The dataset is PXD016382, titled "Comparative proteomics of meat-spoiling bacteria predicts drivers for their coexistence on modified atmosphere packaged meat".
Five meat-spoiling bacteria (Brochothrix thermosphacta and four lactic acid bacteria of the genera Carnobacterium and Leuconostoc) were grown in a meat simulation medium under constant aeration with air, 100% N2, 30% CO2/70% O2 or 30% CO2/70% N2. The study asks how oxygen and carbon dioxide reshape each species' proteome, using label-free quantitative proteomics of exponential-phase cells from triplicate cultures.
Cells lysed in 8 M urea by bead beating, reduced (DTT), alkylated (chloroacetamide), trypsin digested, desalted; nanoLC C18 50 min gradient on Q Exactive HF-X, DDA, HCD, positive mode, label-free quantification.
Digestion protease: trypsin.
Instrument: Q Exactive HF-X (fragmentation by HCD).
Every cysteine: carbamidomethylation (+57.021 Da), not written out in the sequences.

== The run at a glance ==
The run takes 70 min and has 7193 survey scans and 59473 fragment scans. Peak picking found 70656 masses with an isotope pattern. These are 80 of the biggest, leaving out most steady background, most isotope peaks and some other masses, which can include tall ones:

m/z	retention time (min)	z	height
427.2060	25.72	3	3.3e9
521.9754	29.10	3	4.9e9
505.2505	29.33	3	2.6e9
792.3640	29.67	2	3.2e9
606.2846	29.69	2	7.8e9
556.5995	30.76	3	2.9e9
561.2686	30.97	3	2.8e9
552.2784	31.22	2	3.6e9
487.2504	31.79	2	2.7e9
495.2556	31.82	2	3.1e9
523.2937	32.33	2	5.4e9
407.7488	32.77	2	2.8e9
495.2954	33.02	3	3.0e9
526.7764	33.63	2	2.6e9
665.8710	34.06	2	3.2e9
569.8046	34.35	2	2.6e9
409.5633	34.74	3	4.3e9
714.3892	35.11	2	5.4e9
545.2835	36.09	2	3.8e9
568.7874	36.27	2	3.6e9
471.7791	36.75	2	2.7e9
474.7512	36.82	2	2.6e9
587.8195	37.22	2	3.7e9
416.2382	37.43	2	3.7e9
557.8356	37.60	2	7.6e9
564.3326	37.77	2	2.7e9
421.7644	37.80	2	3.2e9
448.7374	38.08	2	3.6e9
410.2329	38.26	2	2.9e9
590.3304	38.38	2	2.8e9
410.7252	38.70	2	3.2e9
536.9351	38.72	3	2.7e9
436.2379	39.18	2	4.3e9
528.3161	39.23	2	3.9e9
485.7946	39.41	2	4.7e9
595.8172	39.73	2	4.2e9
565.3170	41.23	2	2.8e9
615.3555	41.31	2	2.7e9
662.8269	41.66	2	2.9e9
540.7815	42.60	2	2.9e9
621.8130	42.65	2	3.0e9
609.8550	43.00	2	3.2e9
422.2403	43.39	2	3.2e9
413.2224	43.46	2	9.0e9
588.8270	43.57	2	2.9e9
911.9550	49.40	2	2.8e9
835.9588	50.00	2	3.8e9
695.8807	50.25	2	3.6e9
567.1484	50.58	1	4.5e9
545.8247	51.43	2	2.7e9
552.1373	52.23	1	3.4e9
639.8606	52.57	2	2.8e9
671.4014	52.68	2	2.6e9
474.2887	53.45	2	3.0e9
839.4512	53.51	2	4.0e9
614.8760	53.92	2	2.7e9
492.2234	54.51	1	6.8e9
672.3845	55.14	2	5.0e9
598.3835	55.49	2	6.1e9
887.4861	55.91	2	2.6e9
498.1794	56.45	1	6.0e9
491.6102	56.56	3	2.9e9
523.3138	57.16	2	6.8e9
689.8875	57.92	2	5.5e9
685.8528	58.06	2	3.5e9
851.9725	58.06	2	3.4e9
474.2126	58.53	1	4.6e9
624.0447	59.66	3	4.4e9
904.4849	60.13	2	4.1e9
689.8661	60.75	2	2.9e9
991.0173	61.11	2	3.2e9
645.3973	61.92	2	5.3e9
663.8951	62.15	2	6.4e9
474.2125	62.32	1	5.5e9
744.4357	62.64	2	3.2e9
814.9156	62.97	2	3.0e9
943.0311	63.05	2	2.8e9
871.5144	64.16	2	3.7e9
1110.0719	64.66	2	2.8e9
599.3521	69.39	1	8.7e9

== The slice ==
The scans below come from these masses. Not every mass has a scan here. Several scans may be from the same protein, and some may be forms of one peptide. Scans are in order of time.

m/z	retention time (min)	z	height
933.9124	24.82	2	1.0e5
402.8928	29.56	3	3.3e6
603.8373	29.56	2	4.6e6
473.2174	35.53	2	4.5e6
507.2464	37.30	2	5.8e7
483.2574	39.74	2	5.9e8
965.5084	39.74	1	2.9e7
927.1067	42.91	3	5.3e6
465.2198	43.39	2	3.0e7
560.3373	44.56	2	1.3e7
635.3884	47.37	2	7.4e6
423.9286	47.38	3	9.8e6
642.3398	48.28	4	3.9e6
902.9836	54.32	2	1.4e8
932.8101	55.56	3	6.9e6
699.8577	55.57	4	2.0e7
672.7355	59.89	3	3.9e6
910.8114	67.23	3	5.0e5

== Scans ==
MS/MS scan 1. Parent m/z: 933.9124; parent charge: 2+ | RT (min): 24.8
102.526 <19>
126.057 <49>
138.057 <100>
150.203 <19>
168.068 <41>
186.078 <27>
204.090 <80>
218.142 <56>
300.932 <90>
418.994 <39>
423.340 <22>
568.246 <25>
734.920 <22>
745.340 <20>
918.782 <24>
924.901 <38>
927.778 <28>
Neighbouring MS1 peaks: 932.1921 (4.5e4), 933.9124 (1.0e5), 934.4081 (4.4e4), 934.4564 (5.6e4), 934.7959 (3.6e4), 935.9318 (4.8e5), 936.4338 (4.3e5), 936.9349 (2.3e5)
Assigned peaks: no assignments
First choice: not identified

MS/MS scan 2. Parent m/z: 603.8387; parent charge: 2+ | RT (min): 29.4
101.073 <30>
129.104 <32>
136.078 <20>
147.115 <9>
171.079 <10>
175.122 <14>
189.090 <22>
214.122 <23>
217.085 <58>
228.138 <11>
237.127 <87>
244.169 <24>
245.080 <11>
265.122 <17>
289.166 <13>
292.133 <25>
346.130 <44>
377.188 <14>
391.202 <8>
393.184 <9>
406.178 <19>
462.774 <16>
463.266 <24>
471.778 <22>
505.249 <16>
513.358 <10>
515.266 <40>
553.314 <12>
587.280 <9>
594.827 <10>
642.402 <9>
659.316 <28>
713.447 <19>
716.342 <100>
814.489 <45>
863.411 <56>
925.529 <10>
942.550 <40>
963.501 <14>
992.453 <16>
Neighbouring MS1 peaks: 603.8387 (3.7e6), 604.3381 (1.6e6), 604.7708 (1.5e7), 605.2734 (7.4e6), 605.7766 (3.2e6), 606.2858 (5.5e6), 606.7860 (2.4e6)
Assigned peaks: 147.115 (y1 +K); 244.169 (y2 +P); 513.358 (y4 +RL); 642.402 (y5 +E); 713.447 (y6 +A); 814.489 (y7 +T); 942.550 (y8 +Q); 471.778 (y8 2+); 553.314 (y9 2+ +Y); 265.122 (b2 +TY); 393.184 (b3 +Q); 963.501 (b8); 129.104 (y1-H2O); 925.529 (y8-NH3); 462.774 (y8-H2O 2+); 463.266 (y8-NH3 2+); 237.127 (a2); 594.827 (precursor-H2O 2+); 101.073 (Q immonium); 136.078 (Y immonium)
First choice: TYQTAERLPK (prob. 99%)
Probably mixed in: TDEFGGSPENR [z=2] - 175.122 (y1); 217.085 (b2); 289.166 (y2); 346.130 (b3); 515.266 (y4); 659.316 (y6); 716.342 (y7); 863.411 (y8); 992.453 (y9)

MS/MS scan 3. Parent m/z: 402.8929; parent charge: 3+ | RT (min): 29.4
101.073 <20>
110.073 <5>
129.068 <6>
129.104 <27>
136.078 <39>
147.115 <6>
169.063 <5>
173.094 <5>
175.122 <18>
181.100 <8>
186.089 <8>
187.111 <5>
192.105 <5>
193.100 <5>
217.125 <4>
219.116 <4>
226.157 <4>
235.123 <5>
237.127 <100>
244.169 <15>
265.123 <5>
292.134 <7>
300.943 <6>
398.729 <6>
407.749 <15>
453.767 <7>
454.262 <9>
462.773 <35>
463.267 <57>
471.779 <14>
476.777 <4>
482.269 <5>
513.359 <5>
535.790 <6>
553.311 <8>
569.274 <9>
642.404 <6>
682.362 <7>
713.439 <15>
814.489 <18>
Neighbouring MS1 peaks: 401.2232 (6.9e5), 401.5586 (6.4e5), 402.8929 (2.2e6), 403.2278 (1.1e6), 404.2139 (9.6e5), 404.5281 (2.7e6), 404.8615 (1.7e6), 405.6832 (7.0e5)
Same neutral mass as scan 2, at another charge and at about the same time. Recurring here: that scan's y1, y2, y4, y5, y6, y7, y8 2+ and y9 2+.
Assigned peaks: 147.115 (y1 +K); 244.169 (y2 +P); 513.359 (y4 +RL); 642.404 (y5 +E); 713.439 (y6 +A); 814.489 (y7 +T); 407.749 (y7 2+); 471.779 (y8 2+ +Q); 553.311 (y9 2+ +Y); 265.123 (b2 +TY); 129.104 (y1-H2O); 226.157 (y2-H2O); 462.773 (y8-H2O 2+); 463.267 (y8-NH3 2+); 237.127 (a2); 173.094 (int. TA); 292.134 (int. YQ); 101.073 (Q immonium); 136.078 (Y immonium)
First choice: TYQTAERLPK (prob. 99%)

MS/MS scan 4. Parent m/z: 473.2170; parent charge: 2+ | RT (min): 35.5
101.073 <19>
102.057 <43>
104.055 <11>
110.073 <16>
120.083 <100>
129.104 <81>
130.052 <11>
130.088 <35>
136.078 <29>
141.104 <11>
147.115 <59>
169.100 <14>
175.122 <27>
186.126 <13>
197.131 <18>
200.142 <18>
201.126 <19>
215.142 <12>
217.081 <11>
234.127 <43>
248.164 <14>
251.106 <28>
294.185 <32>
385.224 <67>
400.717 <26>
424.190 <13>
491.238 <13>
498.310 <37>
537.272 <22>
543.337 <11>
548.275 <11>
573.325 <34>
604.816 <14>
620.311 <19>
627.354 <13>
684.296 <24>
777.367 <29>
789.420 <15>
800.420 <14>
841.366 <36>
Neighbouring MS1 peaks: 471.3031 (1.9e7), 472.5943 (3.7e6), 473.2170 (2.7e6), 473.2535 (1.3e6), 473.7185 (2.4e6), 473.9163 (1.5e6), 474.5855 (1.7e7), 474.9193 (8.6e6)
Assigned peaks: 147.115 (y1 +K); 294.185 (y2 +F); 537.272 (y4 +NE); 684.296 (y5 +M[Oxidation]); 130.088 (y1-NH3); 234.127 (a2); 104.055 (M immonium); 120.083 (F immonium)
First choice: NFM[Oxidation]NEFK (prob. 95%)

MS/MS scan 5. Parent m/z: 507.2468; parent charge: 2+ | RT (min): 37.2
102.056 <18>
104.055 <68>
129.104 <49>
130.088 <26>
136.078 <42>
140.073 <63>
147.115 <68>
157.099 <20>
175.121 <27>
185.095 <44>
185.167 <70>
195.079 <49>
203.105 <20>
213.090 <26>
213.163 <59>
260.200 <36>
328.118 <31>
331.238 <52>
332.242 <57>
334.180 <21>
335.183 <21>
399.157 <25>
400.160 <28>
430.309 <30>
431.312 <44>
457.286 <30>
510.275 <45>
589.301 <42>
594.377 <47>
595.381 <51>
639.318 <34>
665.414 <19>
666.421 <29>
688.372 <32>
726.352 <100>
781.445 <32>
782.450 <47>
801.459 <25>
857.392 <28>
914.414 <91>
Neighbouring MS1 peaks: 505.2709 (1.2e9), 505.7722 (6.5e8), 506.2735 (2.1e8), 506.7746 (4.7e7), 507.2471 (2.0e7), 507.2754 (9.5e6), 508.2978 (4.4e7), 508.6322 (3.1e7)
Assigned peaks: 175.121 (y1 +R); 510.275 (y4 +FST); 639.318 (y5 +E); 726.352 (y6 +S); 857.392 (y7 +M); 914.414 (y8 +G); 157.099 (b2 +VG); 129.104 (a2); 102.056 (E immonium); 104.055 (M immonium)
First choice: VGMSEFSTR (prob. 99%)

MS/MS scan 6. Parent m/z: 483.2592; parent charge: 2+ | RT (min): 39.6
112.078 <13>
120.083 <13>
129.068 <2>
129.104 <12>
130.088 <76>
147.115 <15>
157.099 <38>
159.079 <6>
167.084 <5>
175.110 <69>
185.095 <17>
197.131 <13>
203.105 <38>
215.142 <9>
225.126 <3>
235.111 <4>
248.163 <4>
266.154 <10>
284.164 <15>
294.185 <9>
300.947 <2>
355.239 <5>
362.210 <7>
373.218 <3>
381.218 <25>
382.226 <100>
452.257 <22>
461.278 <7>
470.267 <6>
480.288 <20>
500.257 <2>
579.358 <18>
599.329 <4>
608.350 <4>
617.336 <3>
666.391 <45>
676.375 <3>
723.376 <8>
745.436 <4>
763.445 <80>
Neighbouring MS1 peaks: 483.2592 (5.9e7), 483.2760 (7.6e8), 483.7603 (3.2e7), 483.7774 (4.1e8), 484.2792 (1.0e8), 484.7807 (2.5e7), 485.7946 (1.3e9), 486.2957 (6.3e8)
Assigned peaks: 147.115 (y1 +K); 248.163 (y2 +T); 362.210 (y3 +N); 461.278 (y4 +V); 608.350 (y5 +F); 723.376 (y6 +D); 129.104 (y1-H2O); 130.088 (y1-NH3); 225.126 (b2-H2O); 215.142 (a2); 120.083 (F immonium)
First choice: EIDFVNTK (prob. 95%)
Probably mixed in: TTPSVVSFK [z=2] - 203.105 (b2); 294.185 (y2); 381.218 (y3); 480.288 (y4); 579.358 (y5); 666.391 (y6); 763.445 (y7)

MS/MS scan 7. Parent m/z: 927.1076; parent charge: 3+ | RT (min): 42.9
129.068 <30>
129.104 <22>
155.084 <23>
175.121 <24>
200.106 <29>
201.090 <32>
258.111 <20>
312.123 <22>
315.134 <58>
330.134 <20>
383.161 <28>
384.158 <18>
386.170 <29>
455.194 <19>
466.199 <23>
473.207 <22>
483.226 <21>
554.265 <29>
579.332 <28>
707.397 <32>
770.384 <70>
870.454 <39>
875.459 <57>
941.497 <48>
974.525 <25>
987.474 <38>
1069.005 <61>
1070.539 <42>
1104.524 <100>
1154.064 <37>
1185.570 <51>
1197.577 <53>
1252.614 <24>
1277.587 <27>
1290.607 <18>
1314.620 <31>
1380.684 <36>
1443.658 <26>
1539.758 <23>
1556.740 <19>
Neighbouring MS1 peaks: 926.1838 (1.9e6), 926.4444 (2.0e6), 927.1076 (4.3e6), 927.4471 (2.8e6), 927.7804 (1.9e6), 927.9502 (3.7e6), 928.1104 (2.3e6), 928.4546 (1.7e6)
Assigned peaks: 175.121 (y1 +R); 579.332 (y5); 707.397 (y6 +Q); 870.454 (y7 +Y); 941.497 (y8 +A); 1070.539 (y9 +E); 1185.570 (y10 +N[Deamidated]); 1314.620 (y11 +E); 1443.658 (y12 +E); 1556.740 (y13 +L); 987.474 (y17 2+); 1069.005 (y18 2+ +Y); 1104.524 (y19 2+ +A); 1154.064 (y20 2+ +V); 1197.577 (y21 2+ +S); 1290.607 (y23 2+ +DA); 129.068 (b2 +GA); 200.106 (b3 +A); 315.134 (b4 +D); 386.170 (b5 +A); 473.207 (b6 +S); 455.194 (b6-H2O); 554.265 (b7-H2O); 201.090 (int. EA); 258.111 (int. AAD)
First choice: GAADASVAYSSDKLEEN[Deamidated]EAYQYAAVR (prob. 99%)

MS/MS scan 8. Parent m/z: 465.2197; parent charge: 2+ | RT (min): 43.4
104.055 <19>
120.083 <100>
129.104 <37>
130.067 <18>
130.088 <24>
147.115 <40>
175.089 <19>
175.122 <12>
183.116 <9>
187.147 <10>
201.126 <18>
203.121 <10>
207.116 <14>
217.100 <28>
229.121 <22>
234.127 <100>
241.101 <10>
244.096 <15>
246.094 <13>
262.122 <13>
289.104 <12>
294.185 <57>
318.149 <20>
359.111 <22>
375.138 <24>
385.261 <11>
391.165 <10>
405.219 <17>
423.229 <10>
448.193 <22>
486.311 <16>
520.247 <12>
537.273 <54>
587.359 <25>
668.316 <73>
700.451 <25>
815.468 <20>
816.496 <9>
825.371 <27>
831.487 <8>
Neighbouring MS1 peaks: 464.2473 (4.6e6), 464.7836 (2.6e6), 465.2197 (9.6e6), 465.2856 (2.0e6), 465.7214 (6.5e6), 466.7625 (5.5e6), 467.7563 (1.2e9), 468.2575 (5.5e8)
Against scan 4, this peptide measures about 15.99 Da lighter. The peaks in common include scan 4's y1, y2 and y4. Shifted by that mass: that scan's y5 to 668.316.
Assigned peaks: 147.115 (y1 +K); 294.185 (y2 +F); 423.229 (y3 +E); 537.273 (y4 +N); 668.316 (y5 +M); 262.122 (b2 +NF); 129.104 (y1-H2O); 130.088 (y1-NH3); 405.219 (y3-H2O); 520.247 (y4-NH3); 234.127 (a2); 244.096 (int. NE); 246.094 (int. MN); 375.138 (int. MNE); 391.165 (int. NEF); 104.055 (M immonium); 120.083 (F immonium)
First choice: NFMNEFK (prob. 99%)

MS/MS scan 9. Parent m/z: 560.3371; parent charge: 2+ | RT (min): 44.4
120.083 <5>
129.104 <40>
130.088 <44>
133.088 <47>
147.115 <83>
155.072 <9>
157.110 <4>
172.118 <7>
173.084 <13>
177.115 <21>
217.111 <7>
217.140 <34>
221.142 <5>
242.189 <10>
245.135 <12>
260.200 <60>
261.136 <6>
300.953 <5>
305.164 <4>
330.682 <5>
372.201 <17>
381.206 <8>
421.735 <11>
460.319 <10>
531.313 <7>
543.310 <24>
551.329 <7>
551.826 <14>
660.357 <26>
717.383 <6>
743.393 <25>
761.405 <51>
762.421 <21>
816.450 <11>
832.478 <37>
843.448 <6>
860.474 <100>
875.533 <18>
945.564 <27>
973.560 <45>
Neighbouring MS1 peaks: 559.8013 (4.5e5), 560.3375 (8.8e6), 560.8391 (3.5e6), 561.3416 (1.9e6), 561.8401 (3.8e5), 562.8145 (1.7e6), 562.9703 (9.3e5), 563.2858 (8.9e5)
Assigned peaks: 147.115 (y1 +K); 260.200 (y2 +I); 460.319 (y4 +TV); 531.313 (b4); 660.357 (b5 +E); 330.682 (b5 2+); 761.405 (b6 +T); 381.206 (b6 2+); 860.474 (b7 +V); 973.560 (b8 +I); 129.104 (y1-H2O); 130.088 (y1-NH3); 242.189 (y2-H2O); 743.393 (b6-H2O); 372.201 (b6-H2O 2+); 843.448 (b7-NH3); 421.735 (b7-H2O 2+); 832.478 (a7); 945.564 (a8); 551.329 (precursor-H2O 2+); 551.826 (precursor-NH3 2+); 120.083 (F immonium)
First choice: RNIFETVIK (prob. 99%)

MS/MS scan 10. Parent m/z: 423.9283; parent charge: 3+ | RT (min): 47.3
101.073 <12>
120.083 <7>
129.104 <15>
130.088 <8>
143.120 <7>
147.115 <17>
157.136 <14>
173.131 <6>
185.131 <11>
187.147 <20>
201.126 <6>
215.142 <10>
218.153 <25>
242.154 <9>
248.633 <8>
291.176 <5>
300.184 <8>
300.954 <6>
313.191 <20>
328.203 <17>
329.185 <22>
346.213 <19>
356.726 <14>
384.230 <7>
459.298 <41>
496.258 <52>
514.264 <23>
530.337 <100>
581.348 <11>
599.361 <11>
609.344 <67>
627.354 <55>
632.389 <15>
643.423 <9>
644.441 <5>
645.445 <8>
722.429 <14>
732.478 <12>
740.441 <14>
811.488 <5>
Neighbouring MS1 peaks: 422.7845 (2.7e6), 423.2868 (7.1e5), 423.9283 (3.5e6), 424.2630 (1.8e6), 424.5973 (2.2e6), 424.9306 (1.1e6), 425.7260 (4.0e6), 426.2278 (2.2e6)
Assigned peaks: 147.115 (y1 +K); 218.153 (y2 +A); 346.213 (y3 +Q); 459.298 (y4 +L); 530.337 (y5 +A); 643.423 (y6 +L); 514.264 (b4); 627.354 (b5 +L); 740.441 (b6 +L); 129.104 (y1-H2O); 130.088 (y1-NH3); 201.126 (y2-NH3); 328.203 (y3-H2O); 329.185 (y3-NH3); 496.258 (b4-H2O); 248.633 (b4-H2O 2+); 609.344 (b5-H2O); 722.429 (b6-H2O); 215.142 (a2); 599.361 (a5); 157.136 (int. LA-CO); 185.131 (int. LA); 242.154 (int. LQ); 313.191 (int. ALQ); 384.230 (int. ALQA); 101.073 (Q immonium)
First choice: EIRDLLALQAK (prob. 99%)

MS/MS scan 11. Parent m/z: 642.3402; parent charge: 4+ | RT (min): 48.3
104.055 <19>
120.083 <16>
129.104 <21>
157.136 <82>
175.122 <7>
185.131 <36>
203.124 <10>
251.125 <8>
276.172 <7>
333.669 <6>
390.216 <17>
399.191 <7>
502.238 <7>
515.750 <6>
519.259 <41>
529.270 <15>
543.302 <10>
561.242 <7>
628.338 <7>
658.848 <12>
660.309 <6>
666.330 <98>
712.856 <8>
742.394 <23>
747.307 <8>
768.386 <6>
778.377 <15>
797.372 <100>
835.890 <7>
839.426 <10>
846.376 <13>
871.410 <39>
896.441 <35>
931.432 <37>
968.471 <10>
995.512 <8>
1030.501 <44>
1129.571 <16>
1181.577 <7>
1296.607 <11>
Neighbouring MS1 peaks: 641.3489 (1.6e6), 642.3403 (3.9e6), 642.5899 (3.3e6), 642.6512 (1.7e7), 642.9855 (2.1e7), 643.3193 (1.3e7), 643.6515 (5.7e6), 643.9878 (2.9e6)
Assigned peaks: 768.386 (y6); 839.426 (y7 +A); 968.471 (y8 +E); 276.172 (b2 +FK); 658.848 (b11 2+); 129.104 (y1-H2O); 120.083 (F immonium)
First choice: FKKPTEEVVEEPAIEASEEYLK with an M+1 precursor (prob. 60%)

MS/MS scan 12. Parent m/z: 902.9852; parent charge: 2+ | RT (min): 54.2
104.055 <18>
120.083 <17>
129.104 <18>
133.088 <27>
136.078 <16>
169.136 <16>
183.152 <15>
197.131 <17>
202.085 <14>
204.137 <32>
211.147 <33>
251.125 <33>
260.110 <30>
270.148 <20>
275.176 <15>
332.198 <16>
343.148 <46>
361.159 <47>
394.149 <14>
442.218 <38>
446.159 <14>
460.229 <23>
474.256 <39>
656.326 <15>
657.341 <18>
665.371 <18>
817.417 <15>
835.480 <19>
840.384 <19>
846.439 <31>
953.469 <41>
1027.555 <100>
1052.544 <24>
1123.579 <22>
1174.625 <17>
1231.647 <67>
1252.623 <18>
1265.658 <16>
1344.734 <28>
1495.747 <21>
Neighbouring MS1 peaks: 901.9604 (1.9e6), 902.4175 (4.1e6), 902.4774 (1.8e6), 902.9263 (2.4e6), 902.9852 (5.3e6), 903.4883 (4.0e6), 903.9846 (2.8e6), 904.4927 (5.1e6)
Assigned peaks: 204.137 (y2 +GK); 332.198 (y3 +Q); 665.371 (y6 +GYL); 835.480 (y8 +GL); 1265.658 (y12); 1495.747 (y14 +TE); 846.439 (y16 2+ +PV); 211.147 (b2 +IP); 129.104 (y1-H2O); 183.152 (a2); 136.078 (Y immonium)
First choice: IPVTESDLDGLGYLQGK (prob. 98%)
Probably mixed in: VCTVIGFPLGANTPETK [z=2] - 260.110 (b2); 361.159 (b3); 460.229 (b4); 817.417 (y8); 1027.555 (y10); 1174.625 (y11); 1231.647 (y12); 1344.734 (y13)

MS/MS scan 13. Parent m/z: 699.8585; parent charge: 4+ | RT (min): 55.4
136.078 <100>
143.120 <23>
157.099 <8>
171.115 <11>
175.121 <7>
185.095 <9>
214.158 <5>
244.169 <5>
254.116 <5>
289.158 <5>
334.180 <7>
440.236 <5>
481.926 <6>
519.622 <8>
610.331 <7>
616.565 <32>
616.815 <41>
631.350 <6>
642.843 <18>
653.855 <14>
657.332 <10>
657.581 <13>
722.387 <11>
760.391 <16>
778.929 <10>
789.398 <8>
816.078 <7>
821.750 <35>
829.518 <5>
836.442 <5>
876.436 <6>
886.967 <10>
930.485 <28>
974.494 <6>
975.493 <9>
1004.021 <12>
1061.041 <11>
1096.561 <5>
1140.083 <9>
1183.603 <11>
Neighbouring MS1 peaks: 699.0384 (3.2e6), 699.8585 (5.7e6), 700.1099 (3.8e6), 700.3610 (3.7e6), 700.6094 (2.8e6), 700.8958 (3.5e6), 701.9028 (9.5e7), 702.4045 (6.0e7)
Assigned peaks: 175.121 (y1 +R); 653.855 (y11 2+); 722.387 (y12 2+ +H); 481.926 (y12 3+); 778.929 (y13 2+ +L); 519.622 (y13 3+); 836.442 (y14 2+ +D); 886.967 (y15 2+ +T); 930.485 (y16 2+ +S); 1004.021 (y17 2+ +F); 1061.041 (y18 2+ +N); 1096.561 (y19 2+ +A); 1140.083 (y20 2+ +S); 760.391 (y20 3+); 1183.603 (y21 2+ +S); 789.398 (y21 3+); 821.750 (y22 3+ +P); 616.565 (y22 4+); 657.332 (y23 4+ +Y); 171.115 (b2 +GI); 334.180 (b3 +Y); 143.120 (a2); 157.099 (int. PS-CO); 185.095 (int. PS); 136.078 (Y immonium); 616.815 (y22 4+ M+1); 657.581 (y23 4+ M+1)
First choice: GIYPSSANFSTDLHSLGQYIQEGRR (prob. 99%)

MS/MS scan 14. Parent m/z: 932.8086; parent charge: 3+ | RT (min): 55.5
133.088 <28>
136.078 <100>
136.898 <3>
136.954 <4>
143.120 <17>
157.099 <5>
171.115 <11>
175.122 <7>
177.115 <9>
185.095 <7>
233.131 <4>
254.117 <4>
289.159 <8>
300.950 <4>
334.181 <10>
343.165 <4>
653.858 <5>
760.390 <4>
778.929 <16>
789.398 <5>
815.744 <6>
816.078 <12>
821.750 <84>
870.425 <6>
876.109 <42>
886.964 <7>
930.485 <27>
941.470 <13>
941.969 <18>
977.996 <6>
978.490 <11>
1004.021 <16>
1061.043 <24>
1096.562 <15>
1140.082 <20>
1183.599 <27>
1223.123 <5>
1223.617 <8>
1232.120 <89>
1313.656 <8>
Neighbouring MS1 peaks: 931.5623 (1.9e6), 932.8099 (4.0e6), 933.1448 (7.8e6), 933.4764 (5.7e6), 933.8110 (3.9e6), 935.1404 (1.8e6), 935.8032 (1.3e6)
The same neutral mass as scan 13, at another charge and at about the same time. Shared peaks include that scan's y15 2+, y16 2+, y17 2+, y18 2+, y19 2+, y20 2+, y21 2+ and y22 3+.
Assigned peaks: 175.122 (y1 +R); 653.858 (y11 2+); 778.929 (y13 2+ +LH); 886.964 (y15 2+ +TD); 930.485 (y16 2+ +S); 1004.021 (y17 2+ +F); 1061.043 (y18 2+ +N); 1096.562 (y19 2+ +A); 1140.082 (y20 2+ +S); 1183.599 (y21 2+ +S); 1232.120 (y22 2+ +P); 821.750 (y22 3+); 1313.656 (y23 2+ +Y); 876.109 (y23 3+); 171.115 (b2 +GI); 334.181 (b3 +Y); 1223.123 (y22-H2O 2+); 1223.617 (y22-NH3 2+); 143.120 (a2); 157.099 (int. PS-CO); 185.095 (int. PS); 343.165 (int. PSSA); 136.078 (Y immonium)
First choice: GIYPSSANFSTDLHSLGQYIQEGRR (prob. 99%)

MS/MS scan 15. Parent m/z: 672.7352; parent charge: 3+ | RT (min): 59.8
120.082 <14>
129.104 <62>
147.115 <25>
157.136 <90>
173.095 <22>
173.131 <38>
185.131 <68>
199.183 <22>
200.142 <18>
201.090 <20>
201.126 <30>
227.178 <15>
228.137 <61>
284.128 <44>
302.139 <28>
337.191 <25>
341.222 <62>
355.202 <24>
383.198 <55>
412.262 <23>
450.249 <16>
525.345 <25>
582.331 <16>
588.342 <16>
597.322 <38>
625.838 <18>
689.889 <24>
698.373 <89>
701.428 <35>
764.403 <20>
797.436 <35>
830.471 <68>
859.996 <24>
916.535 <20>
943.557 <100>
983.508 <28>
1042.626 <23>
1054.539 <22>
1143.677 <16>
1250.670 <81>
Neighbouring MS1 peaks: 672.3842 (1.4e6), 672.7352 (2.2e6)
Assigned peaks: 450.249 (y3 +QFR); 597.322 (y4 +F); 698.373 (y5 +T); 797.436 (y6 +V); 983.508 (y8 +GE); 1054.539 (y9 +A); 1250.670 (y11 +PV); 625.838 (y11 2+); 689.889 (y12 2+ +K); 859.996 (y15 2+ +NLI); 916.535 (y16 2+ +I); 185.131 (b2 +AI); 412.262 (b4 +IN); 525.345 (b5 +L); 701.428 (b14-H2O 2+); 157.136 (a2); 173.131 (int. VT-CO); 199.183 (int. II-CO); 200.142 (int. IN-CO); 201.126 (int. VT); 227.178 (int. II); 228.137 (int. IN); 341.222 (int. IIN); 120.082 (F immonium)
First choice: AIINLIKPVAGEVTFQFR (prob. 99%)

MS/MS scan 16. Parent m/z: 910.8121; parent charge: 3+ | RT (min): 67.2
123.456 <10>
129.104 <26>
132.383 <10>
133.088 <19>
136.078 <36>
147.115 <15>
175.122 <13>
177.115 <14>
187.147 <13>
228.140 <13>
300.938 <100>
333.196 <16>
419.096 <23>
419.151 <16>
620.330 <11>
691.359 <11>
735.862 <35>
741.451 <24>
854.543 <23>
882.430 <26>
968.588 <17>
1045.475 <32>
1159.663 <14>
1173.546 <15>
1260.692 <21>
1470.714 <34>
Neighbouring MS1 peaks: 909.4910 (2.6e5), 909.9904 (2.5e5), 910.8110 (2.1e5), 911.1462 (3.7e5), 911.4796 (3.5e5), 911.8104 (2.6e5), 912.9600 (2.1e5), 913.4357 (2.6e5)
Assigned peaks: 147.115 (y1 +K); 333.196 (y2 +W); 882.430 (y6); 1045.475 (y7 +Y); 1173.546 (y8 +Q); 1470.714 (y11 +PSL); 735.862 (y11 2+); 741.451 (b7); 854.543 (b8 +I); 968.588 (b9 +N); 1260.692 (b11 +YE); 129.104 (y1-H2O); 136.078 (Y immonium)
First choice: GKVTELLINYEPSLQYFSEWWK (prob. 90%)

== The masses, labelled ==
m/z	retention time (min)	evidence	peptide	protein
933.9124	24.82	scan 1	unlabelled	-
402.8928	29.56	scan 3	TYQTAERLPK	Peptide transporter (A0A5F0MCX7)
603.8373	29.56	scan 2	TYQTAERLPK	Peptide transporter (A0A5F0MCX7)
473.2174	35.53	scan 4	NFM[Oxidation]NEFK	mscL
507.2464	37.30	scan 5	VGMSEFSTR	Peptide transporter (A0A5F0MCX7)
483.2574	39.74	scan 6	EIDFVNTK	pgi
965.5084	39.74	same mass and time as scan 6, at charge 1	EIDFVNTK	pgi
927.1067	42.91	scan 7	GAADASVAYSSDKLEEN[Deamidated]EAYQYAAVR	pgi
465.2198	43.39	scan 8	NFMNEFK	mscL
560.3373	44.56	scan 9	RNIFETVIK	pgi
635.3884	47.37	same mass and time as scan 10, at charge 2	EIRDLLALQAK	mscL
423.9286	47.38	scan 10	EIRDLLALQAK	mscL
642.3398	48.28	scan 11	FKKPTEEVVEEPAIEASEEYLK with an M+1 precursor (uncertain)	mscL, if the peptide is right
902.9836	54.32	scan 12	IPVTESDLDGLGYLQGK	pgi
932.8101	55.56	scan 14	GIYPSSANFSTDLHSLGQYIQEGRR	pgi
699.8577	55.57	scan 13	GIYPSSANFSTDLHSLGQYIQEGRR	pgi
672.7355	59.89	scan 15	AIINLIKPVAGEVTFQFR	Peptide transporter (A0A5F0MCX7)
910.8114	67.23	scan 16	GKVTELLINYEPSLQYFSEWWK	pgi

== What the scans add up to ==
- Scans 2, 3, 5 and 15: 3 peptides of Peptide transporter (CKN69_12365, A0A5F0MCX7). These scans cover residues 52-69, 133-141 and 240-249 of its 253 residues.
- Scans 4, 8 and 10: 2 peptides of Large-conductance mechanosensitive channel (mscL, A0A2R8A3B7). These scans cover residues 4-10 and 123-133 of its 138 residues. Scan 11 may belong here too.
- Scans 6, 7, 9, 12, 13, 14 and 16: 6 peptides of Glucose-6-phosphate isomerase (pgi, A0A2R8A240). These scans cover residues 232-257, 264-285, 298-330 and 340-364 of its 448 residues.